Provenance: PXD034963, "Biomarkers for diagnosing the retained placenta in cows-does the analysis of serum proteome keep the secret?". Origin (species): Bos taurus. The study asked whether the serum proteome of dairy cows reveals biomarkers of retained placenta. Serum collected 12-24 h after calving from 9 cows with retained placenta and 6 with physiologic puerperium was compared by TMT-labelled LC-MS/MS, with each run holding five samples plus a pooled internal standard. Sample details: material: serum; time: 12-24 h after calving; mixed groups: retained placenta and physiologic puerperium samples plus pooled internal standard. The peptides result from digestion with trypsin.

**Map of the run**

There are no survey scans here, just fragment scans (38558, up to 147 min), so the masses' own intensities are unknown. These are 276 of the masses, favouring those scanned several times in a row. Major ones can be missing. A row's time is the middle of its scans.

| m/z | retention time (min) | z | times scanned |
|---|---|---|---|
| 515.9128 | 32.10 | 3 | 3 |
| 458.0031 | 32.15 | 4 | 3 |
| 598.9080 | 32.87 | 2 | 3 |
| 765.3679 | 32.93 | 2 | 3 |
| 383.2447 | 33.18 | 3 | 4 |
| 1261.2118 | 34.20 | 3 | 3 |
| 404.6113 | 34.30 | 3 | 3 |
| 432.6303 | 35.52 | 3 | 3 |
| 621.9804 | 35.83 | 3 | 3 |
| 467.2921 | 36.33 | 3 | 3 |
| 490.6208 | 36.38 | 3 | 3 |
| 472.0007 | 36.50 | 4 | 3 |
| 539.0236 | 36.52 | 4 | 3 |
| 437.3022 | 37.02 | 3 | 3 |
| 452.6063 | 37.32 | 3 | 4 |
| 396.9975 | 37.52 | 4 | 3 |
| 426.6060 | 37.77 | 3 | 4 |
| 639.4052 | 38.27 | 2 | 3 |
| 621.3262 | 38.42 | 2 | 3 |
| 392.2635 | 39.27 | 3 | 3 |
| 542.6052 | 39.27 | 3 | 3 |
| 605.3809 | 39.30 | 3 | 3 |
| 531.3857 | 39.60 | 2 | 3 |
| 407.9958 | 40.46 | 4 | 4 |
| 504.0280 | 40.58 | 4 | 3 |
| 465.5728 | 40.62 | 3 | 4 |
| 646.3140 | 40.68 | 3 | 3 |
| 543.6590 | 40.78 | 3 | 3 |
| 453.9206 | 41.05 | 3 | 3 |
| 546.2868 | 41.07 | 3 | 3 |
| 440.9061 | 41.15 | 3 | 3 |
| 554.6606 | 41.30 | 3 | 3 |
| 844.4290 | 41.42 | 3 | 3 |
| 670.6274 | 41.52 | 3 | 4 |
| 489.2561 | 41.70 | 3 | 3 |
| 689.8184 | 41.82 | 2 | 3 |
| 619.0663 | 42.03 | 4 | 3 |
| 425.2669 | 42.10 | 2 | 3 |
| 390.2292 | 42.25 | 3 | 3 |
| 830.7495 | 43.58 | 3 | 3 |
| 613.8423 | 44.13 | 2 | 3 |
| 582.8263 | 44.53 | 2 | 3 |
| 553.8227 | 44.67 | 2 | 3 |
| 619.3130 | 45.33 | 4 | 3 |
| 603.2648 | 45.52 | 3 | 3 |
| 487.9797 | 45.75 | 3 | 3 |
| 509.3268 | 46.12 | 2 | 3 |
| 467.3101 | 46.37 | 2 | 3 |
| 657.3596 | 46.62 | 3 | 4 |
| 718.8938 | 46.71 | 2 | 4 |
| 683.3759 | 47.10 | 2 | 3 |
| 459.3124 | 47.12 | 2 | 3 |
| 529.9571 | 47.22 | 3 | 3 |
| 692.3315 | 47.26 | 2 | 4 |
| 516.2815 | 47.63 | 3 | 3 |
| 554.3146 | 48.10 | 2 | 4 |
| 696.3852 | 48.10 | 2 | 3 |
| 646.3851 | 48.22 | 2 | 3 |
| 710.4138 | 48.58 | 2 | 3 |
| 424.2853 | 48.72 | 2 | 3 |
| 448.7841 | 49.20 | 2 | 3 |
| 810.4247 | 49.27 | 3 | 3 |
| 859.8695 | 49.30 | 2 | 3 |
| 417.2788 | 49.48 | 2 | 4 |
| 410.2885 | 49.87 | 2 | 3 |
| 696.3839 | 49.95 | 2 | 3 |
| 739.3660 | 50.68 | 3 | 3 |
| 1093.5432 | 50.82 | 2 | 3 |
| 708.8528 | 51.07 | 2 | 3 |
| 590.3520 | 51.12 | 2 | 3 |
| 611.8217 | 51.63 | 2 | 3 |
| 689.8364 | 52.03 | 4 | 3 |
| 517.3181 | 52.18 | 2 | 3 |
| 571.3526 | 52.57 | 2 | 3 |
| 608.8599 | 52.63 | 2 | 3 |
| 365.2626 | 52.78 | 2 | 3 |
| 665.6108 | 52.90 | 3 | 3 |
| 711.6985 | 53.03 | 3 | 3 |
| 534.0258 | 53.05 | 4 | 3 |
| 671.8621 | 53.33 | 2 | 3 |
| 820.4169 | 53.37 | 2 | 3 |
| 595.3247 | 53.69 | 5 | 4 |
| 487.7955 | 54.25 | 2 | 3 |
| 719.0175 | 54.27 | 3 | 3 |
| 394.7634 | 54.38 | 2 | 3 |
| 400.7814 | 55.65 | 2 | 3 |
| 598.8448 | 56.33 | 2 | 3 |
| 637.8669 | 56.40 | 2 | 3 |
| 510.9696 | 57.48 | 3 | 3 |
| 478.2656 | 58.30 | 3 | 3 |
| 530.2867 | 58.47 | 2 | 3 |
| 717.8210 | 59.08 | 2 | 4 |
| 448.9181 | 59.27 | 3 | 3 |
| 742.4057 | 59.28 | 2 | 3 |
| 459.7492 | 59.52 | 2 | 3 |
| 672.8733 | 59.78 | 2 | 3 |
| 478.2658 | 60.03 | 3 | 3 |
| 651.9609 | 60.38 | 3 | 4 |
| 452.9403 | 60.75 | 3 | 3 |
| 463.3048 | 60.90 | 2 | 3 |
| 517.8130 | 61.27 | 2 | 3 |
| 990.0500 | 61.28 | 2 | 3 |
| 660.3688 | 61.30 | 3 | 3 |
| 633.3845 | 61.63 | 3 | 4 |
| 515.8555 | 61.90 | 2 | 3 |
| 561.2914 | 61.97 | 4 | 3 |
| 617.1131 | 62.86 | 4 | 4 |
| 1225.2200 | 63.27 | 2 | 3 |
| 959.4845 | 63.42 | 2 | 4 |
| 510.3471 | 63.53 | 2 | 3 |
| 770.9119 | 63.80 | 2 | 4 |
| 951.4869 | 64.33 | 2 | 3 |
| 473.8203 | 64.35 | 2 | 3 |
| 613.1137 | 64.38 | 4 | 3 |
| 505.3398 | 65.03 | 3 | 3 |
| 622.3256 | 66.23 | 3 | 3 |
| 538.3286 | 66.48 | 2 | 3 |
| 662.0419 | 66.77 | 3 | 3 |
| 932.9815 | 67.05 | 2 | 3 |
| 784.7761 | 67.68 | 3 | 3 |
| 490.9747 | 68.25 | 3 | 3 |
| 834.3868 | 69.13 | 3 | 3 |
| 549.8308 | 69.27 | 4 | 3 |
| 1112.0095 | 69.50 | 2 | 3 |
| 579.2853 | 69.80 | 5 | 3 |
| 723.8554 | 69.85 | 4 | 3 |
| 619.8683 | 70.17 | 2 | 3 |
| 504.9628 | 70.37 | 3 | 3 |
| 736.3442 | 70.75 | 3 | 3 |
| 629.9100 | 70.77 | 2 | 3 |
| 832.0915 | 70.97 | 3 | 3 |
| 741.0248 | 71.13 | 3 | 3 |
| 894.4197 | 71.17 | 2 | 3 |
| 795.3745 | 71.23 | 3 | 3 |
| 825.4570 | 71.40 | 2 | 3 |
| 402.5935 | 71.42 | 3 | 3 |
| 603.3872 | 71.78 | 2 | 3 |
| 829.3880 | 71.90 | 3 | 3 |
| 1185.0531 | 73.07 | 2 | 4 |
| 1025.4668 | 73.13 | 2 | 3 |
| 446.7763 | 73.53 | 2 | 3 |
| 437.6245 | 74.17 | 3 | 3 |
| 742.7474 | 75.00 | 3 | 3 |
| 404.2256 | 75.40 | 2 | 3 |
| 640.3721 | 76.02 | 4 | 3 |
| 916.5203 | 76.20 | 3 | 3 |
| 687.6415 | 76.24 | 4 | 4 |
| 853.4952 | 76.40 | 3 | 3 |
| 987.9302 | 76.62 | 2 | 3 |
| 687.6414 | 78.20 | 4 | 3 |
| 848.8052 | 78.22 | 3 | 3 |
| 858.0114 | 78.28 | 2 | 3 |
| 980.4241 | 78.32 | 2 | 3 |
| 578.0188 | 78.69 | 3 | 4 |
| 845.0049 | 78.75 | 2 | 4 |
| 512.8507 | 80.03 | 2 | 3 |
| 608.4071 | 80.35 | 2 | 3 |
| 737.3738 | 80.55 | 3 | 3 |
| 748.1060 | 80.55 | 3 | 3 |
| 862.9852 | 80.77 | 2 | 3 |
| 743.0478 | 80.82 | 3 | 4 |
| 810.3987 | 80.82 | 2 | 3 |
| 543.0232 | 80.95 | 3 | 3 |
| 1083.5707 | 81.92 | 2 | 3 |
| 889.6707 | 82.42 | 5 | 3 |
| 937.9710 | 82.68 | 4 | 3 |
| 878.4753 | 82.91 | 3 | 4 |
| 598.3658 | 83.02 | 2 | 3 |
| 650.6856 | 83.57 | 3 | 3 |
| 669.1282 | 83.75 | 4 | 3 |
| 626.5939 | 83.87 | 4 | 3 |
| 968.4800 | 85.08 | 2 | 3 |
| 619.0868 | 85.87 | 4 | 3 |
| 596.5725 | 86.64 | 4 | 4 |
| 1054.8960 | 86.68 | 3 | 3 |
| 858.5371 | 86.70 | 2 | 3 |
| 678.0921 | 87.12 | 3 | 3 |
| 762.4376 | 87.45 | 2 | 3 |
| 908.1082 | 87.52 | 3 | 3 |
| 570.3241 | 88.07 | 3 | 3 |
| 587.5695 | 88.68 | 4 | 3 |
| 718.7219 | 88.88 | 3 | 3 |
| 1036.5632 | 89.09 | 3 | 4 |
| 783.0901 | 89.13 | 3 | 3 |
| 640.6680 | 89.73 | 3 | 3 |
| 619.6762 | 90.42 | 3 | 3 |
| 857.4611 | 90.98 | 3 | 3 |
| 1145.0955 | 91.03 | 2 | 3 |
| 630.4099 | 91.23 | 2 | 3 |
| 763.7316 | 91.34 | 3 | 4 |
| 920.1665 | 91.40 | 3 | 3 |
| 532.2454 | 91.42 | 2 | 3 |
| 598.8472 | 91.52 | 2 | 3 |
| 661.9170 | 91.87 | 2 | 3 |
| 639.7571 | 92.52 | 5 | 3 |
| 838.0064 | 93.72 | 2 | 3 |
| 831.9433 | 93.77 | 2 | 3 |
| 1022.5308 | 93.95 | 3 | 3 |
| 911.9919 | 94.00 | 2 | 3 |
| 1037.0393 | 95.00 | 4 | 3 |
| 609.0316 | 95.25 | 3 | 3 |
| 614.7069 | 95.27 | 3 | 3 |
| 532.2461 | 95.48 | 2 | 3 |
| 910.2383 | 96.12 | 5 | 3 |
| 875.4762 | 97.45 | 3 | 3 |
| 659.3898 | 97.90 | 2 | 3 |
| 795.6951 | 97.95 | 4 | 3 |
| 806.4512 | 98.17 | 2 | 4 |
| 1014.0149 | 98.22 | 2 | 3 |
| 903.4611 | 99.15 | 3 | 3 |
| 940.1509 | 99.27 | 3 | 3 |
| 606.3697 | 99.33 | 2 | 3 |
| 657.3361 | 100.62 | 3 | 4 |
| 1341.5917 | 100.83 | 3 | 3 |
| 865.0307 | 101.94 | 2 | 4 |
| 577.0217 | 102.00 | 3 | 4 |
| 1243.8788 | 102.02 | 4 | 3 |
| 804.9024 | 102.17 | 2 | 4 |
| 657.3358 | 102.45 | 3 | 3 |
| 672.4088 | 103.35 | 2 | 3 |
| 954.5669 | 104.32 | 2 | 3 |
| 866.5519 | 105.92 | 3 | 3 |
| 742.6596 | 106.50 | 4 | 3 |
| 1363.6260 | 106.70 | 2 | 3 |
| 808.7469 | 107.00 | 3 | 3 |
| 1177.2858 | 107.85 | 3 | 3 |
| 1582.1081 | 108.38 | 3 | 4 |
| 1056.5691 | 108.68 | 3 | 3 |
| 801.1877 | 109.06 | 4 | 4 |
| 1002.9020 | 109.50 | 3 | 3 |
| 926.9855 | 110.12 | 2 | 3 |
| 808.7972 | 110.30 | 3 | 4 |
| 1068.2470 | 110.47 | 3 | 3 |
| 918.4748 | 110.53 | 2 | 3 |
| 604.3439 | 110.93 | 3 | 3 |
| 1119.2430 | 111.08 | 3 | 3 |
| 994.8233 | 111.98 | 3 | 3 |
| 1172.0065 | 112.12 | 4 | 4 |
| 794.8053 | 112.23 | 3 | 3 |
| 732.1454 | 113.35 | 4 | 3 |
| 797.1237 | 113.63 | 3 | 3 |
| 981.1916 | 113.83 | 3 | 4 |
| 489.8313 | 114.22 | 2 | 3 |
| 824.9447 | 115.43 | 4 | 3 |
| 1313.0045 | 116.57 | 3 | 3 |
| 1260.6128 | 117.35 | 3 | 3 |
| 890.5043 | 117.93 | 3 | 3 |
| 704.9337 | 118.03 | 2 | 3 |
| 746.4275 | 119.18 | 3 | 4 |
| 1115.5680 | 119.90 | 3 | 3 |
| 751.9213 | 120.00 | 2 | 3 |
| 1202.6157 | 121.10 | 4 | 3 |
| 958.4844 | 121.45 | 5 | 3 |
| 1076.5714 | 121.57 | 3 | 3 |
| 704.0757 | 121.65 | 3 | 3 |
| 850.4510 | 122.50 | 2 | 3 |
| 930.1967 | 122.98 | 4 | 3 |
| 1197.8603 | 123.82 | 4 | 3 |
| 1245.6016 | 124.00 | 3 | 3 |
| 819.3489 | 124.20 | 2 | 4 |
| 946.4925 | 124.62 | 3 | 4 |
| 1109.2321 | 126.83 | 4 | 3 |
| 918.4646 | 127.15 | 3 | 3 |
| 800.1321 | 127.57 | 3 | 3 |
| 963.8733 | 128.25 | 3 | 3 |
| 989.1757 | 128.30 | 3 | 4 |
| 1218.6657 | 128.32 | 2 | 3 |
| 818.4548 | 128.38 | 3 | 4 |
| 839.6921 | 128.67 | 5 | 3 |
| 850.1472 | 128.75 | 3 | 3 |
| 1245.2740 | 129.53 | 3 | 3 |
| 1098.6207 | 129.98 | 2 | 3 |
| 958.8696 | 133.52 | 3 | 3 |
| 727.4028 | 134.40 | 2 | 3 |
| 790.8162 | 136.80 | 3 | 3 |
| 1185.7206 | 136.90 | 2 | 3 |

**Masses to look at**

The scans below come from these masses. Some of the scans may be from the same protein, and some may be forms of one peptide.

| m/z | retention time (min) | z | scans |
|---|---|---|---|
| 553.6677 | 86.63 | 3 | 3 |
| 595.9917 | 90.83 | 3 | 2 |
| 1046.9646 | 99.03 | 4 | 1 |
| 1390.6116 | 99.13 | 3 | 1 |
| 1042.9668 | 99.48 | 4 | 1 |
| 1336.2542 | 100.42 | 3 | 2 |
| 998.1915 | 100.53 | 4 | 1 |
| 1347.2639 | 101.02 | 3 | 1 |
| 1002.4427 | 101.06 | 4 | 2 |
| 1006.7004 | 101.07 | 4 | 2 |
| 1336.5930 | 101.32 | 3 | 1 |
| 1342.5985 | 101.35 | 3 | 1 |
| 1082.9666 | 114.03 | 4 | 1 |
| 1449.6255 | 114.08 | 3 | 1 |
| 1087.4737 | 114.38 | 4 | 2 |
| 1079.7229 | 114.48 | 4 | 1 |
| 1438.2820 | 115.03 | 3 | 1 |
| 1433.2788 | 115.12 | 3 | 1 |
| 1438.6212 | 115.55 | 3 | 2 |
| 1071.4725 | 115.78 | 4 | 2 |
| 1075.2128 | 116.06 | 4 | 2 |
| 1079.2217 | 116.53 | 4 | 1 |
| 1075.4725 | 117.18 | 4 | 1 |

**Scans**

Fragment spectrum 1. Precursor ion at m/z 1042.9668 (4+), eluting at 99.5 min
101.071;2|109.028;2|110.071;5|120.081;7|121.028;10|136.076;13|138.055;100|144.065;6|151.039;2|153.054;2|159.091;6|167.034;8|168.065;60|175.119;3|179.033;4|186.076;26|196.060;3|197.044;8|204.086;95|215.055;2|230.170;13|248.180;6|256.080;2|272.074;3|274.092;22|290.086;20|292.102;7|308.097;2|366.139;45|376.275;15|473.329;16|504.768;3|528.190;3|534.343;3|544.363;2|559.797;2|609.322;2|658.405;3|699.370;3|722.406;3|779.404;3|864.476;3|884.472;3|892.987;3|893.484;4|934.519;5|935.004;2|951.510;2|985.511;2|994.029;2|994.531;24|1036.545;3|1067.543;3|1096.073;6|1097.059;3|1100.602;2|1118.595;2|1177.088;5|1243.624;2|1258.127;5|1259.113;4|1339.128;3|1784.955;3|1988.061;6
Fragment matches: imm. F = 120.081; HexNAc fragment oxonium = 138.055; HexNAc fragment oxonium = 144.065; imm. W = 159.091; HexNAc-2H2O oxonium = 168.065; HexNAc-H2O oxonium = 186.076; HexNAc oxonium = 204.086; intact tag = 230.170; NeuAc-H2O oxonium = 274.092; NeuAc oxonium = 292.102; HexHexNAc oxonium = 366.139; y1+ = 376.275; Hex2HexNAc oxonium = 528.190; y3+ = 534.343; b3+ = 609.322; b4+ = 722.406; b6+ = 864.476; Y0++ = 892.987; Y0++ 13C = 893.484; b7+ = 951.510; Y1++ = 994.531; Y1+Fuc++ = 1067.543; Y2++ = 1096.073; Y3++ = 1177.088; Y4++ = 1258.127; Y5++ = 1339.128; Y0+ = 1784.955; Y1+ = 1988.061
Ranking: {"[TMT6plex]-TFMLAASWNGTK[TMT6plex], glycosylated (about 2384 Da of glycan, composition uncertain)": "90%"}
Protein: Alpha-1-acid glycoprotein (ORM1, Q3SZR3)

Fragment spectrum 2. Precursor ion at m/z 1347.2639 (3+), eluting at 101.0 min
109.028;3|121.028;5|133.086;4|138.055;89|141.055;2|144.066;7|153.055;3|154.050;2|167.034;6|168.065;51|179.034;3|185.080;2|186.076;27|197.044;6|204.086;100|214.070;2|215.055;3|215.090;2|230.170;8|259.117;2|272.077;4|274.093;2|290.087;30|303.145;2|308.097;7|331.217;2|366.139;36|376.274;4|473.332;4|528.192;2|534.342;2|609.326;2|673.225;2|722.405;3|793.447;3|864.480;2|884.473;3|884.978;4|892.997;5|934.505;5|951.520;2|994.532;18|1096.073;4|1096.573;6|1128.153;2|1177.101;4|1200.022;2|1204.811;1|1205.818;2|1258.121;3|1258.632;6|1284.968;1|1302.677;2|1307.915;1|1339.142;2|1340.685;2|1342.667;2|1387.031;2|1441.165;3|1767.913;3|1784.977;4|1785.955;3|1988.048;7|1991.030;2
Fragment matches: HexNAc fragment oxonium = 138.055; HexNAc fragment oxonium = 144.066; HexNAc-2H2O oxonium = 168.065; HexNAc-H2O oxonium = 186.076; HexNAc oxonium = 204.086; intact tag = 230.170; NeuGc-H2O oxonium = 290.087; NeuGc oxonium = 308.097; b1+ = 331.217; HexHexNAc oxonium = 366.139; y1+ = 376.274; Hex2HexNAc oxonium = 528.192; y3+ = 534.342; b3+ = 609.326; b4+ = 722.405; b5+ = 793.447; b6+ = 864.480; Y0++ = 892.997; b7+ = 951.520; Y1++ = 994.532; Y2++ = 1096.073; Y2++ 13C = 1096.573; Y3++ = 1177.101; Y4++ = 1258.121; Y4++ 13C = 1258.632; Y5++ = 1339.142; Y0+ = 1784.977; Y1+ = 1988.048
Ranking: {"[TMT6plex]-TFMLAASWNGTK[TMT6plex] plus an N-glycan near 2254 Da; its composition is open, taking the precursor as the M+1 isotope peak": "90%"}
Protein: Alpha-1-acid glycoprotein (ORM1, Q3SZR3)

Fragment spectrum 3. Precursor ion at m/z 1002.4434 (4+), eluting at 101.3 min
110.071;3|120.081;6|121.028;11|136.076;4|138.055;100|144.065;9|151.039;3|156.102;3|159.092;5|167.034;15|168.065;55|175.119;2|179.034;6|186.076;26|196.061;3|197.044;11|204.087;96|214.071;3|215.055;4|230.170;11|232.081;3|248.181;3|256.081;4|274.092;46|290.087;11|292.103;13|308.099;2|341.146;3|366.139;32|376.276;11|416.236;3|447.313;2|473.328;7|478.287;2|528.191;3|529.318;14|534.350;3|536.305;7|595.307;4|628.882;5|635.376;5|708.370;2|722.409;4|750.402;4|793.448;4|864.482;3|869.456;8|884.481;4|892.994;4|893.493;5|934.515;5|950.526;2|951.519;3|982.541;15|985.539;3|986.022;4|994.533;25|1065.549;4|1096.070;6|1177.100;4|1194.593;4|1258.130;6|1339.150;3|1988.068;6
Fragment matches: imm. F = 120.081; HexNAc fragment oxonium = 138.055; HexNAc fragment oxonium = 144.065; imm. W = 159.092; HexNAc-2H2O oxonium = 168.065; HexNAc-H2O oxonium = 186.076; HexNAc oxonium = 204.087; intact tag = 230.170; NeuAc-H2O oxonium = 274.092; NeuGc-H2O oxonium = 290.087; NeuAc oxonium = 292.103; NeuGc oxonium = 308.099; HexHexNAc oxonium = 366.139; y1+ = 376.276; b2+ = 478.287; Hex2HexNAc oxonium = 528.191; y3+ = 534.350; b4+ = 722.409; b5+ = 793.448; b6+ = 864.482; Y0++ = 892.994; Y0++ 13C = 893.493; b7+ = 951.519; Y1++ = 994.533; Y2++ = 1096.070; Y3++ = 1177.100; Y4++ = 1258.130; Y5++ = 1339.150; Y1+ = 1988.068
Ranking: {"[TMT6plex]-TFMLAASWN[Glycan:HexNAc4Hex5NeuAc1NeuGc1]GTK[TMT6plex] as its M+1 isotope": "90%"}
Protein: Alpha-1-acid glycoprotein (ORM1, Q3SZR3)

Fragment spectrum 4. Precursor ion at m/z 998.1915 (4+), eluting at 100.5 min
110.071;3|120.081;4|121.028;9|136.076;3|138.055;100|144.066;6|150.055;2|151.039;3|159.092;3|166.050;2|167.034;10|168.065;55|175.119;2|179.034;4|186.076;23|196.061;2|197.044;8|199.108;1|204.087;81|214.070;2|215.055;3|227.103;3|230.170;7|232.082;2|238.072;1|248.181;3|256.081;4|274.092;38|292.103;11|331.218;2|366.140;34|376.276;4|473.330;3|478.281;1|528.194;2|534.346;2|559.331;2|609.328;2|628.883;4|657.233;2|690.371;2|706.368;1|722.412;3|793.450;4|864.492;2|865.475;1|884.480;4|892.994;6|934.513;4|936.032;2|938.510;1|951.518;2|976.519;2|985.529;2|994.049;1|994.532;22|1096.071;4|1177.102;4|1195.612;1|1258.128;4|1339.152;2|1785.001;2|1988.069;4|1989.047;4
Fragment matches: imm. F = 120.081; HexNAc fragment oxonium = 138.055; HexNAc fragment oxonium = 144.066; imm. W = 159.092; HexNAc-2H2O oxonium = 168.065; HexNAc-H2O oxonium = 186.076; HexNAc oxonium = 204.087; intact tag = 230.170; NeuAc-H2O oxonium = 274.092; NeuAc oxonium = 292.103; b1+ = 331.218; HexHexNAc oxonium = 366.140; y1+ = 376.276; Hex2HexNAc oxonium = 528.194; y3+ = 534.346; b3+ = 609.328; HexHexNAcNeuAc oxonium = 657.233; b4+ = 722.412; b5+ = 793.450; b6+ = 864.492; Y0++ = 892.994; b7+ = 951.518; Y1++ = 994.532; Y2++ = 1096.071; Y3++ = 1177.102; Y4++ = 1258.128; Y5++ = 1339.152; Y1+ = 1988.069
Ranking: {"[TMT6plex]-TFMLAASWN[Glycan:HexNAc4Hex5NeuAc2]GTK[TMT6plex]": "90%"}
Protein: Alpha-1-acid glycoprotein (ORM1, Q3SZR3)

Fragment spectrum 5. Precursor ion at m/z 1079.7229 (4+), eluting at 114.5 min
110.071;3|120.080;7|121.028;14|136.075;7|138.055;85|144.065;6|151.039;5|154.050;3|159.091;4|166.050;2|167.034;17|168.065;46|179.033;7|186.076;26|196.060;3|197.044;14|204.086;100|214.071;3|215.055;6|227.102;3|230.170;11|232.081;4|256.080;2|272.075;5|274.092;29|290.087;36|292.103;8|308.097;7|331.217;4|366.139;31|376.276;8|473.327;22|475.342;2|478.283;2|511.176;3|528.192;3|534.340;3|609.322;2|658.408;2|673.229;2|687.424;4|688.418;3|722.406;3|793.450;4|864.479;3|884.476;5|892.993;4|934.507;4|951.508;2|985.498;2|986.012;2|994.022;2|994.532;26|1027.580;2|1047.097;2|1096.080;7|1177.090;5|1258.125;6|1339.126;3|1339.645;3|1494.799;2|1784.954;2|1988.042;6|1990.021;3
Fragment matches: imm. F = 120.080; HexNAc fragment oxonium = 138.055; HexNAc fragment oxonium = 144.065; imm. W = 159.091; HexNAc-2H2O oxonium = 168.065; HexNAc-H2O oxonium = 186.076; HexNAc oxonium = 204.086; intact tag = 230.170; NeuAc-H2O oxonium = 274.092; NeuAc oxonium = 292.103; b1+ = 331.217; HexHexNAc oxonium = 366.139; y1+ = 376.276; b2+ = 478.283; Hex2HexNAc oxonium = 528.192; y3+ = 534.340; b3+ = 609.322; b4+ = 722.406; b5+ = 793.450; b6+ = 864.479; Y0++ = 892.993; b7+ = 951.508; Y1++ = 994.532; Y3++ = 1177.090; Y4++ = 1258.125; Y0+ = 1784.954; Y1+ = 1988.042
Ranking: {"[TMT6plex]-TFMLAASWNGTK[TMT6plex], glycosylated (about 2530 Da of glycan, composition uncertain), taking the precursor as the M+1 isotope peak": "90%"}
Protein: Alpha-1-acid glycoprotein (ORM1, Q3SZR3)

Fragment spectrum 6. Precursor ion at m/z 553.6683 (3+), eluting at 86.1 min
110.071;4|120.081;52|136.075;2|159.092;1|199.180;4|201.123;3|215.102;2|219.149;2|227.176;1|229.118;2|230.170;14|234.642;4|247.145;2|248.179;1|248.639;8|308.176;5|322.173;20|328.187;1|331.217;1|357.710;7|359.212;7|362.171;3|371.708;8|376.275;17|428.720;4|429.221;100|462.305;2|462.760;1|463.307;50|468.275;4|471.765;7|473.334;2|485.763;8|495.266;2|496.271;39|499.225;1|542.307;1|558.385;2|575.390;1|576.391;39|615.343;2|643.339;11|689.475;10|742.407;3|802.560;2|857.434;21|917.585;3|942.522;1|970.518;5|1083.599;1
Fragment matches: imm. H = 110.071; imm. F = 120.081; internal LL-CO = 199.180; internal LS = 201.123; internal VD = 215.102; internal FV-CO = 219.149; internal LL = 227.176; internal DL = 229.118; intact tag = 230.170; internal FV = 247.145; b2++ = 248.639; b3++ = 322.173; internal VDL = 328.187; a1+ = 331.217; b1+ = 359.212; internal FVD = 362.171; b4++ = 371.708; y1+ = 376.275; b5++ = 429.221; y2+ = 463.307; a2+ = 468.275; b6++ = 485.763; b2+ = 496.271; b7++ = 542.307; y3-H2O+ = 558.385; y3+ = 576.391; a3+ = 615.343; b3+ = 643.339; y4+ = 689.475; b4+ = 742.407; y5+ = 802.560; b5+ = 857.434; y6+ = 917.585; a6+ = 942.522; b6+ = 970.518; b7+ = 1083.599
Ranking: {"[TMT6plex]-EHFVDLLLSK[TMT6plex]": "99%"}
Protein: Alpha-1-acid glycoprotein (ORM1, Q3SZR3)

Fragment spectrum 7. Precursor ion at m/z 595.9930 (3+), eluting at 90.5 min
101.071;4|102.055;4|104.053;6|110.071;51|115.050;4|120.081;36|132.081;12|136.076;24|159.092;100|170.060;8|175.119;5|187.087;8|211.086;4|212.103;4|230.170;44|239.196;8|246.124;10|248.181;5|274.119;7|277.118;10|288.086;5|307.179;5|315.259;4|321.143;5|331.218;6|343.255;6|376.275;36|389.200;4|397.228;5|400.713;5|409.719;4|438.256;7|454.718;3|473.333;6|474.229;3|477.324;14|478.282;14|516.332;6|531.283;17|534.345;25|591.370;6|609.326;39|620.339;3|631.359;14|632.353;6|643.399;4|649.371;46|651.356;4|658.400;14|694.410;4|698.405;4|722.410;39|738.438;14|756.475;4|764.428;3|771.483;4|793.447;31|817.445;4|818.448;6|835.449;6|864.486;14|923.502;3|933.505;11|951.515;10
Fragment matches: imm. M = 104.053; imm. F = 120.081; imm. W = 159.092; intact tag = 230.170; internal SW-CO = 246.124; internal SW = 274.119; b1+ = 331.218; y1+ = 376.275; y5-NH3++ = 409.719; y2+ = 477.324; b2+ = 478.282; y3-H2O+ = 516.332; y3+ = 534.345; b3+ = 609.326; y4-H2O+ = 631.359; y4+ = 649.371; a4+ = 694.410; b4+ = 722.410; b5+ = 793.447; y5-H2O+ = 817.445; y5+ = 835.449; b6+ = 864.486; b7-H2O+ = 933.505; b7+ = 951.515
Ranking: {"[TMT6plex]-TFMLAASWN[Deamidated]GTK[TMT6plex]": "99%"}
Protein: Alpha-1-acid glycoprotein (ORM1, Q3SZR3)

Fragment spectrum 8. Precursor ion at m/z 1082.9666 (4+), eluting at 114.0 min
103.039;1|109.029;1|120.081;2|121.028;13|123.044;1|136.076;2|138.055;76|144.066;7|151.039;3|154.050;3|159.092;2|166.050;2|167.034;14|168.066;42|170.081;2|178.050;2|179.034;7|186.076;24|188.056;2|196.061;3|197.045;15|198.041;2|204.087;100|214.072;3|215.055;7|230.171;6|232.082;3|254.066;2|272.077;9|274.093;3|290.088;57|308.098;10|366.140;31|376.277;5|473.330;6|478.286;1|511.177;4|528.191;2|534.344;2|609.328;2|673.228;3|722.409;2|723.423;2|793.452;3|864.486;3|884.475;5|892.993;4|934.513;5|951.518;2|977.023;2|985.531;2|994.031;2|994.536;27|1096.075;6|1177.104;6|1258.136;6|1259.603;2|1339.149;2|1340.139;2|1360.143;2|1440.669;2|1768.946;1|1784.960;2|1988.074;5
Fragment matches: imm. F = 120.081; HexNAc fragment oxonium = 138.055; HexNAc fragment oxonium = 144.066; imm. W = 159.092; HexNAc-2H2O oxonium = 168.066; HexNAc-H2O oxonium = 186.076; HexNAc oxonium = 204.087; intact tag = 230.171; NeuGc-H2O oxonium = 290.088; NeuGc oxonium = 308.098; HexHexNAc oxonium = 366.140; y1+ = 376.277; b2+ = 478.286; Hex2HexNAc oxonium = 528.191; y3+ = 534.344; b3+ = 609.328; b4+ = 722.409; b5+ = 793.452; b6+ = 864.486; Y0++ = 892.993; b7+ = 951.518; Y1++ = 994.536; Y2++ = 1096.075; Y3++ = 1177.104; Y4++ = 1258.136; Y5++ = 1339.149; Y0+ = 1784.960; Y1+ = 1988.074
Ranking: {"[TMT6plex]-TFMLAASWN[Glycan:HexNAc4Hex5NeuGc3]GTK[TMT6plex]": "90%"}
Protein: Alpha-1-acid glycoprotein (ORM1, Q3SZR3)

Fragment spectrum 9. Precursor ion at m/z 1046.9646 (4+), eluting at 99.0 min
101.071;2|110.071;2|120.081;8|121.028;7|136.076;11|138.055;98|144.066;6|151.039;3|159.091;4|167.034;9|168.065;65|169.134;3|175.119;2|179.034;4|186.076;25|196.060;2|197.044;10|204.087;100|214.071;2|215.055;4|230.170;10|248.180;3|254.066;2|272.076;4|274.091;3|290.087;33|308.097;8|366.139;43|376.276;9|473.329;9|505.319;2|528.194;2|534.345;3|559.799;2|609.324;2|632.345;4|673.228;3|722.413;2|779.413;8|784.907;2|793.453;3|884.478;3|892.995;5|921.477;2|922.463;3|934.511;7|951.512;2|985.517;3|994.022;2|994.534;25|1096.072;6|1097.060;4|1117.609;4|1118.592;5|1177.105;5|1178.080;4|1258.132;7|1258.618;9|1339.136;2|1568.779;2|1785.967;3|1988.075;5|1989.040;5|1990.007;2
Fragment matches: imm. F = 120.081; HexNAc fragment oxonium = 138.055; HexNAc fragment oxonium = 144.066; imm. W = 159.091; HexNAc-2H2O oxonium = 168.065; HexNAc-H2O oxonium = 186.076; HexNAc oxonium = 204.087; intact tag = 230.170; NeuGc-H2O oxonium = 290.087; NeuGc oxonium = 308.097; HexHexNAc oxonium = 366.139; y1+ = 376.276; Hex2HexNAc oxonium = 528.194; y3+ = 534.345; b3+ = 609.324; b4+ = 722.413; b5+ = 793.453; Y0++ = 892.995; b7+ = 951.512; Y1++ = 994.534; Y2++ = 1096.072; Y3++ = 1177.105; Y4++ = 1258.132; Y5++ = 1339.136; Y1+ = 1988.075
Ranking: {"[TMT6plex]-TFMLAASWN[Glycan:HexNAc4Hex7Fuc1NeuGc1]GTK[TMT6plex]": "90%"}
Protein: Alpha-1-acid glycoprotein (ORM1, Q3SZR3)

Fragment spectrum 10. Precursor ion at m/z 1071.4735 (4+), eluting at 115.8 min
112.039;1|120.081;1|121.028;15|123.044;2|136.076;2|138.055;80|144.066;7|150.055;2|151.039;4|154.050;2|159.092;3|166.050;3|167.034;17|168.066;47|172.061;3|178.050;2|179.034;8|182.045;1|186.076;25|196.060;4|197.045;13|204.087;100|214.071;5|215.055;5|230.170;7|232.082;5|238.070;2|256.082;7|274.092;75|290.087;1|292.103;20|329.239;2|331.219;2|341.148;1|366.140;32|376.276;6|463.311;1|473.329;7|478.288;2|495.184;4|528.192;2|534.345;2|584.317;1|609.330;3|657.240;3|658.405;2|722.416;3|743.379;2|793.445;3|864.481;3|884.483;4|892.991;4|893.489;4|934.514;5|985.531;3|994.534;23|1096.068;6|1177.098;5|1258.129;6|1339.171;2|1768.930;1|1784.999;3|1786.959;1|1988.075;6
Fragment matches: imm. F = 120.081; HexNAc fragment oxonium = 138.055; HexNAc fragment oxonium = 144.066; imm. W = 159.092; HexNAc-2H2O oxonium = 168.066; HexNAc-H2O oxonium = 186.076; HexNAc oxonium = 204.087; intact tag = 230.170; NeuAc-H2O oxonium = 274.092; NeuAc oxonium = 292.103; b1+ = 331.219; HexHexNAc oxonium = 366.140; y1+ = 376.276; b2+ = 478.288; Hex2HexNAc oxonium = 528.192; y3+ = 534.345; b3+ = 609.330; HexHexNAcNeuAc oxonium = 657.240; b4+ = 722.416; b5+ = 793.445; b6+ = 864.481; Y0++ = 892.991; Y0++ 13C = 893.489; Y1++ = 994.534; Y2++ = 1096.068; Y3++ = 1177.098; Y4++ = 1258.129; Y5++ = 1339.171; Y0+ = 1784.999; Y1+ = 1988.075
Ranking: {"[TMT6plex]-TFMLAASWN[Glycan:HexNAc4Hex5NeuAc3]GTK[TMT6plex] as its M+2 isotope": "90%"}
Protein: Alpha-1-acid glycoprotein (ORM1, Q3SZR3)

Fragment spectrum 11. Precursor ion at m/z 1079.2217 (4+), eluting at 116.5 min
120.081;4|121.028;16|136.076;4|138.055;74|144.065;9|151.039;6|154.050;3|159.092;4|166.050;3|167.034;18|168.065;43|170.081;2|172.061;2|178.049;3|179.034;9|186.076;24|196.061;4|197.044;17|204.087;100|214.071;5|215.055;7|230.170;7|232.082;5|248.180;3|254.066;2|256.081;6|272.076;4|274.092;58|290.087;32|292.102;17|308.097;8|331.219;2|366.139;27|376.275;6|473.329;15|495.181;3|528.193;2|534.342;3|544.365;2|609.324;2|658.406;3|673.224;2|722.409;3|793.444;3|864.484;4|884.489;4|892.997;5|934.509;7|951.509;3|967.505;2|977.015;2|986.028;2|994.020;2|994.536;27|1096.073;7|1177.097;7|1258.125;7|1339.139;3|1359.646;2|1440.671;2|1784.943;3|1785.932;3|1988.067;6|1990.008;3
Fragment matches: imm. F = 120.081; HexNAc fragment oxonium = 138.055; HexNAc fragment oxonium = 144.065; imm. W = 159.092; HexNAc-2H2O oxonium = 168.065; HexNAc-H2O oxonium = 186.076; HexNAc oxonium = 204.087; intact tag = 230.170; NeuAc-H2O oxonium = 274.092; NeuGc-H2O oxonium = 290.087; NeuAc oxonium = 292.102; NeuGc oxonium = 308.097; b1+ = 331.219; HexHexNAc oxonium = 366.139; y1+ = 376.275; Hex2HexNAc oxonium = 528.193; y3+ = 534.342; b3+ = 609.324; b4+ = 722.409; b5+ = 793.444; b6+ = 864.484; Y0++ = 892.997; b7+ = 951.509; Y1++ = 994.536; Y2++ = 1096.073; Y3++ = 1177.097; Y4++ = 1258.125; Y5++ = 1339.139; Y1+ = 1988.067
Ranking: {"[TMT6plex]-TFMLAASWN[Glycan:HexNAc4Hex5NeuAc1NeuGc2]GTK[TMT6plex] as its M+1 isotope": "90%"}
Protein: Alpha-1-acid glycoprotein (ORM1, Q3SZR3)

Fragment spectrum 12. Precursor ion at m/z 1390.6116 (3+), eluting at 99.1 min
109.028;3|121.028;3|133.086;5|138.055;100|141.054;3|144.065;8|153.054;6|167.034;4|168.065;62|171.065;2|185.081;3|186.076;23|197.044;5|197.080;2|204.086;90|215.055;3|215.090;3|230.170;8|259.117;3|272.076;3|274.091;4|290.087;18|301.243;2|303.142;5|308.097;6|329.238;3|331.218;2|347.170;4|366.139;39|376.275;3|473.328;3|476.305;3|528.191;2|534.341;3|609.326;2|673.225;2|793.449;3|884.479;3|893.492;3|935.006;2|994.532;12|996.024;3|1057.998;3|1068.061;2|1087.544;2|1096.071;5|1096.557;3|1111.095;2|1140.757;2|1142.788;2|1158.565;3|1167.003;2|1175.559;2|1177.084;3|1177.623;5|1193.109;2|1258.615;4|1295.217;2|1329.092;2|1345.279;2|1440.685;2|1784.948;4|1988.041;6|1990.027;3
Fragment matches: HexNAc fragment oxonium = 138.055; HexNAc fragment oxonium = 144.065; HexNAc-2H2O oxonium = 168.065; HexNAc-H2O oxonium = 186.076; HexNAc oxonium = 204.086; intact tag = 230.170; NeuAc-H2O oxonium = 274.091; NeuGc-H2O oxonium = 290.087; NeuGc oxonium = 308.097; b1+ = 331.218; HexHexNAc oxonium = 366.139; y1+ = 376.275; Hex2HexNAc oxonium = 528.191; y3+ = 534.341; b3+ = 609.326; b5+ = 793.449; Y1++ = 994.532; Y2++ = 1096.071; Y3++ = 1177.084; Y1+ = 1988.041
Ranking: {"[TMT6plex]-TFMLAASWN[Glycan:HexNAc4Hex6NeuAc1NeuGc1]GTK[TMT6plex] as its M+2 isotope": "90%"}
Protein: Alpha-1-acid glycoprotein (ORM1, Q3SZR3)

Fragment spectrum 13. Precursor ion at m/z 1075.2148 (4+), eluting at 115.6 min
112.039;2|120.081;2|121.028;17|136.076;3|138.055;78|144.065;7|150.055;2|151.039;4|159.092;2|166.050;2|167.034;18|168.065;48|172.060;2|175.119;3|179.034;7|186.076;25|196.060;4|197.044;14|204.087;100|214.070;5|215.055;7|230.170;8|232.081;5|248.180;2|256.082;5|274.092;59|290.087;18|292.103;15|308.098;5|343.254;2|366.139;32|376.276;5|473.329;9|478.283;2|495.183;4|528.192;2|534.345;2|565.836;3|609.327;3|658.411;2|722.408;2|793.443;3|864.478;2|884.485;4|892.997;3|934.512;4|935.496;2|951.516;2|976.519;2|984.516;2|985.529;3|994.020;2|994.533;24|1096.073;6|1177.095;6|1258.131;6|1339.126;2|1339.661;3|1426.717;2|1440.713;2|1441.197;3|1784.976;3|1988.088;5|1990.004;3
Fragment matches: imm. F = 120.081; HexNAc fragment oxonium = 138.055; HexNAc fragment oxonium = 144.065; imm. W = 159.092; HexNAc-2H2O oxonium = 168.065; HexNAc-H2O oxonium = 186.076; HexNAc oxonium = 204.087; intact tag = 230.170; NeuAc-H2O oxonium = 274.092; NeuGc-H2O oxonium = 290.087; NeuAc oxonium = 292.103; NeuGc oxonium = 308.098; HexHexNAc oxonium = 366.139; y1+ = 376.276; b2+ = 478.283; Hex2HexNAc oxonium = 528.192; y3+ = 534.345; b3+ = 609.327; b4+ = 722.408; b5+ = 793.443; b6+ = 864.478; Y0++ = 892.997; b7+ = 951.516; Y1++ = 994.533; Y2++ = 1096.073; Y3++ = 1177.095; Y4++ = 1258.131; Y5++ = 1339.126; Y0+ = 1784.976
Ranking: {"[TMT6plex]-TFMLAASWN[Glycan:HexNAc4Hex5NeuAc2NeuGc1]GTK[TMT6plex] as its M+1 isotope": "90%"}
Protein: Alpha-1-acid glycoprotein (ORM1, Q3SZR3)

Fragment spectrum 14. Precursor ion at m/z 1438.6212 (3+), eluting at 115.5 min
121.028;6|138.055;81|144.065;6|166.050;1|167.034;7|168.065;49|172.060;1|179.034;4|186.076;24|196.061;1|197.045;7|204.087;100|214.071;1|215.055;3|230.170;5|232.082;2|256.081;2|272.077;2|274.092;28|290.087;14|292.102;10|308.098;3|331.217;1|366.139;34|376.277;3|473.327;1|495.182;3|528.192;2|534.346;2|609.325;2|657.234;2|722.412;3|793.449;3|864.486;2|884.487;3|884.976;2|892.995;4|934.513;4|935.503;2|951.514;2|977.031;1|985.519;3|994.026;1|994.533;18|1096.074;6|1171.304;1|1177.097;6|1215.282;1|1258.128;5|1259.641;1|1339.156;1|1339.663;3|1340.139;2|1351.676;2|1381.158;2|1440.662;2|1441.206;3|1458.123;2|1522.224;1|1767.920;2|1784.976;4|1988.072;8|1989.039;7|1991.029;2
Fragment matches: HexNAc fragment oxonium = 138.055; HexNAc fragment oxonium = 144.065; HexNAc-2H2O oxonium = 168.065; HexNAc-H2O oxonium = 186.076; HexNAc oxonium = 204.087; intact tag = 230.170; NeuAc-H2O oxonium = 274.092; NeuGc-H2O oxonium = 290.087; NeuAc oxonium = 292.102; NeuGc oxonium = 308.098; b1+ = 331.217; HexHexNAc oxonium = 366.139; y1+ = 376.277; Hex2HexNAc oxonium = 528.192; y3+ = 534.346; b3+ = 609.325; HexHexNAcNeuAc oxonium = 657.234; b4+ = 722.412; b5+ = 793.449; b6+ = 864.486; Y0++ = 892.995; b7+ = 951.514; Y1++ = 994.533; Y2++ = 1096.074; Y3++ = 1177.097; Y4++ = 1258.128; Y5++ = 1339.156; Y5++ 13C = 1339.663; Y0+ = 1784.976; Y1+ = 1988.072
Ranking: {"[TMT6plex]-TFMLAASWN[Glycan:HexNAc4Hex5NeuAc1NeuGc2]GTK[TMT6plex] as its M+1 isotope": "90%"}
Protein: Alpha-1-acid glycoprotein (ORM1, Q3SZR3)

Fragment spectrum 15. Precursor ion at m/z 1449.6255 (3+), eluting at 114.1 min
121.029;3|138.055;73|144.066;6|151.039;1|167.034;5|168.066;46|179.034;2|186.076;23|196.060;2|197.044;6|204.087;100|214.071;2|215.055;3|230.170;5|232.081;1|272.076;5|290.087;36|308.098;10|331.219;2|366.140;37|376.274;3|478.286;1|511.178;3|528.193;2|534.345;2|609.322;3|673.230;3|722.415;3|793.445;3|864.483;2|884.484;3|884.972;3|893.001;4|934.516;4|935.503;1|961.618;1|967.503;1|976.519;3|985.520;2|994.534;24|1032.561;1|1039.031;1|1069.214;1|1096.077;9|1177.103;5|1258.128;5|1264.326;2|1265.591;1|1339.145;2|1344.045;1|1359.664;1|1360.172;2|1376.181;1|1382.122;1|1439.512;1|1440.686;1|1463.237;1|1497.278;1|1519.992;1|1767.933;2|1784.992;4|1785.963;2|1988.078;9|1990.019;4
Fragment matches: HexNAc fragment oxonium = 138.055; HexNAc fragment oxonium = 144.066; HexNAc-2H2O oxonium = 168.066; HexNAc-H2O oxonium = 186.076; HexNAc oxonium = 204.087; intact tag = 230.170; NeuGc-H2O oxonium = 290.087; NeuGc oxonium = 308.098; b1+ = 331.219; HexHexNAc oxonium = 366.140; y1+ = 376.274; b2+ = 478.286; Hex2HexNAc oxonium = 528.193; y3+ = 534.345; b3+ = 609.322; b4+ = 722.415; b5+ = 793.445; b6+ = 864.483; Y0++ = 893.001; Y1++ = 994.534; Y2++ = 1096.077; Y3++ = 1177.103; Y4++ = 1258.128; Y5++ = 1339.145; Y0+ = 1784.992; Y1+ = 1988.078
Ranking: {"[TMT6plex]-TFMLAASWN[Glycan:HexNAc4Hex7NeuGc2]GTK[TMT6plex] as its M+1 isotope": "90%"}
Protein: Alpha-1-acid glycoprotein (ORM1, Q3SZR3)

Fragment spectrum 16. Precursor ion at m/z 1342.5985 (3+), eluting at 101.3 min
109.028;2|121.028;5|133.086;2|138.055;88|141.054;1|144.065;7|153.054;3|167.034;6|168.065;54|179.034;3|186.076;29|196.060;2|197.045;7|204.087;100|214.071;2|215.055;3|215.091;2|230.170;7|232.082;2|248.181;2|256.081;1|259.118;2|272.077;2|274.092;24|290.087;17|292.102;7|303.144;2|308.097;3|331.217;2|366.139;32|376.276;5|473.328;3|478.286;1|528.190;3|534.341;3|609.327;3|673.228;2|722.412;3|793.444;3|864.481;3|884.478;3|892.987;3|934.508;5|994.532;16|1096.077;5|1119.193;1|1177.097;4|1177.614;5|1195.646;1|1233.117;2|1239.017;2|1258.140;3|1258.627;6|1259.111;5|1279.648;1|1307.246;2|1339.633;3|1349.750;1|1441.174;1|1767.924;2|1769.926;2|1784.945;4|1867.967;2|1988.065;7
Fragment matches: HexNAc fragment oxonium = 138.055; HexNAc fragment oxonium = 144.065; HexNAc-2H2O oxonium = 168.065; HexNAc-H2O oxonium = 186.076; HexNAc oxonium = 204.087; intact tag = 230.170; b1+ = 331.217; HexHexNAc oxonium = 366.139; y1+ = 376.276; b2+ = 478.286; Hex2HexNAc oxonium = 528.190; y3+ = 534.341; b3+ = 609.327; b4+ = 722.412; b5+ = 793.444; b6+ = 864.481; Y0++ = 892.987; Y1++ = 994.532; Y2++ = 1096.077; Y3++ = 1177.097; Y4++ = 1258.140; Y0+ = 1784.945; Y1+ = 1988.065
Ranking: {"[TMT6plex]-TFMLAASWNGTK[TMT6plex] plus an N-glycan near 2239 Da; its composition is open, taking the precursor as the M+2 isotope peak": "90%"}
Protein: Alpha-1-acid glycoprotein (ORM1, Q3SZR3)

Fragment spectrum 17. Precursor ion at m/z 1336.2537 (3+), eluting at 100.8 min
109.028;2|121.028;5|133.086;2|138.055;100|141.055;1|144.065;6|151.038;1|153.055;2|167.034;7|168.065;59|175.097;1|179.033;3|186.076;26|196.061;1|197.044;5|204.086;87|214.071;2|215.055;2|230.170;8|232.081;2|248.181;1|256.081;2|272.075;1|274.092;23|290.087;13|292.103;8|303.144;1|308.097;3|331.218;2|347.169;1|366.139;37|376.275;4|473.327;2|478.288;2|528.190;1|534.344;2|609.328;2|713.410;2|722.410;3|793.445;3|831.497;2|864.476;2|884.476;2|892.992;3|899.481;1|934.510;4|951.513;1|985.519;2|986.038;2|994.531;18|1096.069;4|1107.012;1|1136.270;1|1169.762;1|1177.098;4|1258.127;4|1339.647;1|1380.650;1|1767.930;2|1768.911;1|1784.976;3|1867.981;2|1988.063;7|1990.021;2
Fragment matches: HexNAc fragment oxonium = 138.055; HexNAc fragment oxonium = 144.065; HexNAc-2H2O oxonium = 168.065; HexNAc-H2O oxonium = 186.076; HexNAc oxonium = 204.086; intact tag = 230.170; NeuAc-H2O oxonium = 274.092; NeuGc-H2O oxonium = 290.087; NeuAc oxonium = 292.103; NeuGc oxonium = 308.097; b1+ = 331.218; HexHexNAc oxonium = 366.139; y1+ = 376.275; b2+ = 478.288; Hex2HexNAc oxonium = 528.190; y3+ = 534.344; b3+ = 609.328; b4+ = 722.410; b5+ = 793.445; b6+ = 864.476; Y0++ = 892.992; b7+ = 951.513; Y1++ = 994.531; Y2++ = 1096.069; Y3++ = 1177.098; Y4++ = 1258.127; Y0+ = 1784.976; Y1+ = 1988.063
Ranking: {"[TMT6plex]-TFMLAASWN[Glycan:HexNAc4Hex5NeuAc1NeuGc1]GTK[TMT6plex] as its M+1 isotope": "90%"}
Protein: Alpha-1-acid glycoprotein (ORM1, Q3SZR3)

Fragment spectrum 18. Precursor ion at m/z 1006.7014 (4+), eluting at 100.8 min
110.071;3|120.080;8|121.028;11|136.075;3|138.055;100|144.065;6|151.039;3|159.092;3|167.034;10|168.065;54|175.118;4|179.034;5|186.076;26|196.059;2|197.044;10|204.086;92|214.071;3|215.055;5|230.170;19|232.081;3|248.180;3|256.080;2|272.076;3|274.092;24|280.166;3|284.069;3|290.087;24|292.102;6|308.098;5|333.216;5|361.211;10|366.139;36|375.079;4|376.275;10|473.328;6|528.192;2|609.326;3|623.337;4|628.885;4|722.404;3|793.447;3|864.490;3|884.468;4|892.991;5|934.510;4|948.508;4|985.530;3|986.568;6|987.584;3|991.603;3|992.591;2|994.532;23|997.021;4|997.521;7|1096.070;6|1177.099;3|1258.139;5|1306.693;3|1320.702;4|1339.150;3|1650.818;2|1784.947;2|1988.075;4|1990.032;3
Fragment matches: imm. F = 120.080; HexNAc fragment oxonium = 138.055; HexNAc fragment oxonium = 144.065; imm. W = 159.092; HexNAc-2H2O oxonium = 168.065; HexNAc-H2O oxonium = 186.076; HexNAc oxonium = 204.086; intact tag = 230.170; HexHexNAc oxonium = 366.139; y1+ = 376.275; Hex2HexNAc oxonium = 528.192; b3+ = 609.326; b4+ = 722.404; b5+ = 793.447; b6+ = 864.490; Y0++ = 892.991; Y1++ = 994.532; Y2++ = 1096.070; Y3++ = 1177.099; Y5++ = 1339.150
Ranking: {"[TMT6plex]-TFMLAASWNGTK[TMT6plex] carrying about 2239 Da of N-glycan of unsettled composition": "90%"}
Protein: Alpha-1-acid glycoprotein (ORM1, Q3SZR3)

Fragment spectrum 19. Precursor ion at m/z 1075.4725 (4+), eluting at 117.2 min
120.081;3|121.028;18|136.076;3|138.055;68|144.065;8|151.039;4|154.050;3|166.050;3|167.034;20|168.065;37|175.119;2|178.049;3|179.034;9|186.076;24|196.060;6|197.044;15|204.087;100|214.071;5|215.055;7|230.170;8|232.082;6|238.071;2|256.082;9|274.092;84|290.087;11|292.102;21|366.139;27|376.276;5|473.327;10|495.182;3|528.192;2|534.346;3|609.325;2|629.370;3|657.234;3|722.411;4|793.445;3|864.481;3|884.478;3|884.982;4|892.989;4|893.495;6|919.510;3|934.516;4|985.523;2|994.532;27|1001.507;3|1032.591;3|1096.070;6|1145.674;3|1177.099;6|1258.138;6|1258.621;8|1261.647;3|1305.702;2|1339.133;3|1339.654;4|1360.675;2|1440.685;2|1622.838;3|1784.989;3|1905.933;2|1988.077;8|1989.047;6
Fragment matches: imm. F = 120.081; HexNAc fragment oxonium = 138.055; HexNAc fragment oxonium = 144.065; HexNAc-2H2O oxonium = 168.065; HexNAc-H2O oxonium = 186.076; HexNAc oxonium = 204.087; intact tag = 230.170; NeuAc-H2O oxonium = 274.092; NeuGc-H2O oxonium = 290.087; NeuAc oxonium = 292.102; HexHexNAc oxonium = 366.139; y1+ = 376.276; Hex2HexNAc oxonium = 528.192; y3+ = 534.346; b3+ = 609.325; HexHexNAcNeuAc oxonium = 657.234; b4+ = 722.411; b5+ = 793.445; b6+ = 864.481; Y0++ = 892.989; Y0++ 13C = 893.495; Y1++ = 994.532; Y2++ = 1096.070; Y3++ = 1177.099; Y4++ = 1258.138; Y5++ = 1339.133; Y0+ = 1784.989; Y1+ = 1988.077
Ranking: {"[TMT6plex]-TFMLAASWN[Glycan:HexNAc4Hex5NeuAc2NeuGc1]GTK[TMT6plex] as its M+2 isotope": "90%"}
Protein: Alpha-1-acid glycoprotein (ORM1, Q3SZR3)

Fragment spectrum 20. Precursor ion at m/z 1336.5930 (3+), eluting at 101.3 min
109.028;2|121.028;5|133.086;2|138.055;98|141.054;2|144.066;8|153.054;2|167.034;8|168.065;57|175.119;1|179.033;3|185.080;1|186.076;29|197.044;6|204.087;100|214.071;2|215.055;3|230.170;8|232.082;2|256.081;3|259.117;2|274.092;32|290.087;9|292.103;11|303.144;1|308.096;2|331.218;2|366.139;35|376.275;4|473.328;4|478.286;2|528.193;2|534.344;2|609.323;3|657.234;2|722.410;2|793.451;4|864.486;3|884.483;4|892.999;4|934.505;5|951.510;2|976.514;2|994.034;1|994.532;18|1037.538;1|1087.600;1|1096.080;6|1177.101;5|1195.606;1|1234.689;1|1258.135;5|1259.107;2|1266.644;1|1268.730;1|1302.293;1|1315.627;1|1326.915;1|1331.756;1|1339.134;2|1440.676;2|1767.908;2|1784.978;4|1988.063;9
Fragment matches: HexNAc fragment oxonium = 138.055; HexNAc fragment oxonium = 144.066; HexNAc-2H2O oxonium = 168.065; HexNAc-H2O oxonium = 186.076; HexNAc oxonium = 204.087; intact tag = 230.170; NeuAc-H2O oxonium = 274.092; NeuGc-H2O oxonium = 290.087; NeuAc oxonium = 292.103; NeuGc oxonium = 308.096; b1+ = 331.218; HexHexNAc oxonium = 366.139; y1+ = 376.275; b2+ = 478.286; Hex2HexNAc oxonium = 528.193; y3+ = 534.344; b3+ = 609.323; HexHexNAcNeuAc oxonium = 657.234; b4+ = 722.410; b5+ = 793.451; b6+ = 864.486; Y0++ = 892.999; b7+ = 951.510; Y1++ = 994.532; Y2++ = 1096.080; Y3++ = 1177.101; Y4++ = 1258.135; Y5++ = 1339.134; Y0+ = 1784.978; Y1+ = 1988.063
Ranking: {"[TMT6plex]-TFMLAASWN[Glycan:HexNAc4Hex5NeuAc1NeuGc1]GTK[TMT6plex] as its M+2 isotope": "90%"}
Protein: Alpha-1-acid glycoprotein (ORM1, Q3SZR3)

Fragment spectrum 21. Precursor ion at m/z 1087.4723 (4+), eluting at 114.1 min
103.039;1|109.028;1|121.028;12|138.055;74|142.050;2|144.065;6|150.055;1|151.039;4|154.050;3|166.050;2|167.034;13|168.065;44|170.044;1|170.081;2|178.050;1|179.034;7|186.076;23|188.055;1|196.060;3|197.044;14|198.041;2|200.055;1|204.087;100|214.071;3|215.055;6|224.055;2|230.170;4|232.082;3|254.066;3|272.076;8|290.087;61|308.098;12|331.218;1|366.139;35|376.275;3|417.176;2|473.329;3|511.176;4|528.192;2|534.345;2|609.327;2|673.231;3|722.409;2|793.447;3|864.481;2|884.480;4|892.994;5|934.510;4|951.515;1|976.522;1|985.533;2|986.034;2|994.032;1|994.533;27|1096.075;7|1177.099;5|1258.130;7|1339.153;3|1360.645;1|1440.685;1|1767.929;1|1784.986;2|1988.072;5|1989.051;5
Fragment matches: HexNAc fragment oxonium = 138.055; HexNAc fragment oxonium = 144.065; HexNAc-2H2O oxonium = 168.065; HexNAc-H2O oxonium = 186.076; HexNAc oxonium = 204.087; intact tag = 230.170; NeuGc-H2O oxonium = 290.087; NeuGc oxonium = 308.098; b1+ = 331.218; HexHexNAc oxonium = 366.139; y1+ = 376.275; Hex2HexNAc oxonium = 528.192; y3+ = 534.345; b3+ = 609.327; b4+ = 722.409; b5+ = 793.447; b6+ = 864.481; Y0++ = 892.994; b7+ = 951.515; Y1++ = 994.533; Y2++ = 1096.075; Y3++ = 1177.099; Y4++ = 1258.130; Y5++ = 1339.153; Y0+ = 1784.986; Y1+ = 1988.072
Ranking: {"[TMT6plex]-TFMLAASWN[Glycan:HexNAc4Hex7NeuGc2]GTK[TMT6plex] as its M+1 isotope": "90%"}
Protein: Alpha-1-acid glycoprotein (ORM1, Q3SZR3)

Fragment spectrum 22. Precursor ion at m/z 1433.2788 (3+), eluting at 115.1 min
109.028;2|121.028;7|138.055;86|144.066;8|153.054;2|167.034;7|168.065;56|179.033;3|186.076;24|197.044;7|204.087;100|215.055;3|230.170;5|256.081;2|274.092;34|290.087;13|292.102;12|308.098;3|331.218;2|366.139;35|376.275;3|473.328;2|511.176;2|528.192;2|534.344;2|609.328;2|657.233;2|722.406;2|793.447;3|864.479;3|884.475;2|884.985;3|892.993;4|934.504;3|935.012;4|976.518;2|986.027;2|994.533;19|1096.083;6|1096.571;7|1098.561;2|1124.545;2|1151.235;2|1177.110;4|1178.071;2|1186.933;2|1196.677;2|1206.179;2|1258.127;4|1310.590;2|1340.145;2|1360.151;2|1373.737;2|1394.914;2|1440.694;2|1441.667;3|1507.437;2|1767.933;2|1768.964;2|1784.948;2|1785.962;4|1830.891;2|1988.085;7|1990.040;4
Fragment matches: HexNAc fragment oxonium = 138.055; HexNAc fragment oxonium = 144.066; HexNAc-2H2O oxonium = 168.065; HexNAc-H2O oxonium = 186.076; HexNAc oxonium = 204.087; intact tag = 230.170; NeuAc-H2O oxonium = 274.092; NeuGc-H2O oxonium = 290.087; NeuAc oxonium = 292.102; NeuGc oxonium = 308.098; b1+ = 331.218; HexHexNAc oxonium = 366.139; y1+ = 376.275; Hex2HexNAc oxonium = 528.192; y3+ = 534.344; b3+ = 609.328; HexHexNAcNeuAc oxonium = 657.233; b4+ = 722.406; b5+ = 793.447; b6+ = 864.479; Y0++ = 892.993; Y1++ = 994.533; Y2++ = 1096.083; Y3++ = 1177.110; Y4++ = 1258.127; Y0+ = 1784.948; Y0+ 13C = 1785.962; Y1+ = 1988.085
Ranking: {"[TMT6plex]-TFMLAASWN[Glycan:HexNAc4Hex5NeuAc2NeuGc1]GTK[TMT6plex] as its M+1 isotope": "90%"}
Protein: Alpha-1-acid glycoprotein (ORM1, Q3SZR3)

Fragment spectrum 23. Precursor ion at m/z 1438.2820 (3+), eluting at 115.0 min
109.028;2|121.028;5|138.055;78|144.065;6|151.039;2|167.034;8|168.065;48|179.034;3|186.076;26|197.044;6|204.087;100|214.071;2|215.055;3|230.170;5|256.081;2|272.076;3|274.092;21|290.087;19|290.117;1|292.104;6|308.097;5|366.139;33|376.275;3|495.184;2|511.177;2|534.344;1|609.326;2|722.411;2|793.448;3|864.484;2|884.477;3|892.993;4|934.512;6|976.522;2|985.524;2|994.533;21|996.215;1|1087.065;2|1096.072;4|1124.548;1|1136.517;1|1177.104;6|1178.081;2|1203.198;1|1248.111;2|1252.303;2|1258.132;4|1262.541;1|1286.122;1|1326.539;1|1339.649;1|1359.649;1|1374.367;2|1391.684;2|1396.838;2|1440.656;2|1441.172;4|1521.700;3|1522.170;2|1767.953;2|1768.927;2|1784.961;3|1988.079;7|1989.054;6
Fragment matches: HexNAc fragment oxonium = 138.055; HexNAc fragment oxonium = 144.065; HexNAc-2H2O oxonium = 168.065; HexNAc-H2O oxonium = 186.076; HexNAc oxonium = 204.087; intact tag = 230.170; NeuAc-H2O oxonium = 274.092; NeuGc-H2O oxonium = 290.087; NeuAc oxonium = 292.104; NeuGc oxonium = 308.097; HexHexNAc oxonium = 366.139; y1+ = 376.275; y3+ = 534.344; b3+ = 609.326; b4+ = 722.411; b5+ = 793.448; b6+ = 864.484; Y0++ = 892.993; Y1++ = 994.533; Y2++ = 1096.072; Y3++ = 1177.104; Y4++ = 1258.132; b11-H2O+ = 1391.684; Y0+ = 1784.961
Ranking: {"[TMT6plex]-TFMLAASWN[Glycan:HexNAc4Hex5NeuAc1NeuGc2]GTK[TMT6plex]": "90%"}
Protein: Alpha-1-acid glycoprotein (ORM1, Q3SZR3)

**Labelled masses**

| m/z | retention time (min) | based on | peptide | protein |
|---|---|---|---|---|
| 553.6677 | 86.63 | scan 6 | [TMT6plex]-EHFVDLLLSK[TMT6plex] | ORM1 |
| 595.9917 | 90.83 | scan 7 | [TMT6plex]-TFMLAASWN[Deamidated]GTK[TMT6plex] | ORM1 |
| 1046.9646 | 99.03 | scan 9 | [TMT6plex]-TFMLAASWN[Glycan:HexNAc4Hex7Fuc1NeuGc1]GTK[TMT6plex] | ORM1 |
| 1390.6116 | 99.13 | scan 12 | [TMT6plex]-TFMLAASWN[Glycan:HexNAc4Hex6NeuAc1NeuGc1]GTK[TMT6plex] as its M+2 isotope | ORM1 |
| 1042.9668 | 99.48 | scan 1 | [TMT6plex]-TFMLAASWNGTK[TMT6plex] carrying about 2384 Da of N-glycan of unsettled composition | ORM1 |
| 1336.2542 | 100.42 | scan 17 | [TMT6plex]-TFMLAASWN[Glycan:HexNAc4Hex5NeuAc1NeuGc1]GTK[TMT6plex] as its M+1 isotope | ORM1 |
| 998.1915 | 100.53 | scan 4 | [TMT6plex]-TFMLAASWN[Glycan:HexNAc4Hex5NeuAc2]GTK[TMT6plex] | ORM1 |
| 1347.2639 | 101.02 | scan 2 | [TMT6plex]-TFMLAASWNGTK[TMT6plex] with an N-glycan of about 2254 Da, composition not settled, taking the precursor as the M+1 isotope peak | ORM1 |
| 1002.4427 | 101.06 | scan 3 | [TMT6plex]-TFMLAASWN[Glycan:HexNAc4Hex5NeuAc1NeuGc1]GTK[TMT6plex] as its M+1 isotope | ORM1 |
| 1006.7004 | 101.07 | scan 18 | [TMT6plex]-TFMLAASWNGTK[TMT6plex] with an N-glycan of about 2239 Da, composition not settled | ORM1 |
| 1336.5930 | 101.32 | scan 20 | [TMT6plex]-TFMLAASWN[Glycan:HexNAc4Hex5NeuAc1NeuGc1]GTK[TMT6plex] as its M+2 isotope | ORM1 |
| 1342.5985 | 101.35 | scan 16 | [TMT6plex]-TFMLAASWNGTK[TMT6plex] plus an N-glycan near 2239 Da; its composition is open, taking the precursor as the M+2 isotope peak | ORM1 |
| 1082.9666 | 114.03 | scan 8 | [TMT6plex]-TFMLAASWN[Glycan:HexNAc4Hex5NeuGc3]GTK[TMT6plex] | ORM1 |
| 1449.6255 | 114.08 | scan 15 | [TMT6plex]-TFMLAASWN[Glycan:HexNAc4Hex7NeuGc2]GTK[TMT6plex] as its M+1 isotope | ORM1 |
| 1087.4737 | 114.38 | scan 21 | [TMT6plex]-TFMLAASWN[Glycan:HexNAc4Hex7NeuGc2]GTK[TMT6plex] as its M+1 isotope | ORM1 |
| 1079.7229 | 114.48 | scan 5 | [TMT6plex]-TFMLAASWNGTK[TMT6plex], glycosylated (about 2530 Da of glycan, composition uncertain), taking the precursor as the M+1 isotope peak | ORM1 |
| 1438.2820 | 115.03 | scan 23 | [TMT6plex]-TFMLAASWN[Glycan:HexNAc4Hex5NeuAc1NeuGc2]GTK[TMT6plex] | ORM1 |
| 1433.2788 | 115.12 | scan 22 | [TMT6plex]-TFMLAASWN[Glycan:HexNAc4Hex5NeuAc2NeuGc1]GTK[TMT6plex] as its M+1 isotope | ORM1 |
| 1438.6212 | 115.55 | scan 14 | [TMT6plex]-TFMLAASWN[Glycan:HexNAc4Hex5NeuAc1NeuGc2]GTK[TMT6plex] as its M+1 isotope | ORM1 |
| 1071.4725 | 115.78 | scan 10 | [TMT6plex]-TFMLAASWN[Glycan:HexNAc4Hex5NeuAc3]GTK[TMT6plex] as its M+2 isotope | ORM1 |
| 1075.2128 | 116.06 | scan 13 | [TMT6plex]-TFMLAASWN[Glycan:HexNAc4Hex5NeuAc2NeuGc1]GTK[TMT6plex] as its M+1 isotope | ORM1 |
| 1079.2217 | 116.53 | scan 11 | [TMT6plex]-TFMLAASWN[Glycan:HexNAc4Hex5NeuAc1NeuGc2]GTK[TMT6plex] as its M+1 isotope | ORM1 |
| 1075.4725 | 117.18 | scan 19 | [TMT6plex]-TFMLAASWN[Glycan:HexNAc4Hex5NeuAc2NeuGc1]GTK[TMT6plex] as its M+2 isotope | ORM1 |

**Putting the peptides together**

- Scans 1, 2, 3, 4, 5, 6, 7, 8, 9, 10, 11, 12, 13, 14, 15, 16, 17, 18, 19, 20, 21, 22 and 23: 2 peptides of Alpha-1-acid glycoprotein (ORM1, Q3SZR3). These scans cover residues 115-124 and 128-139 of its 202 residues.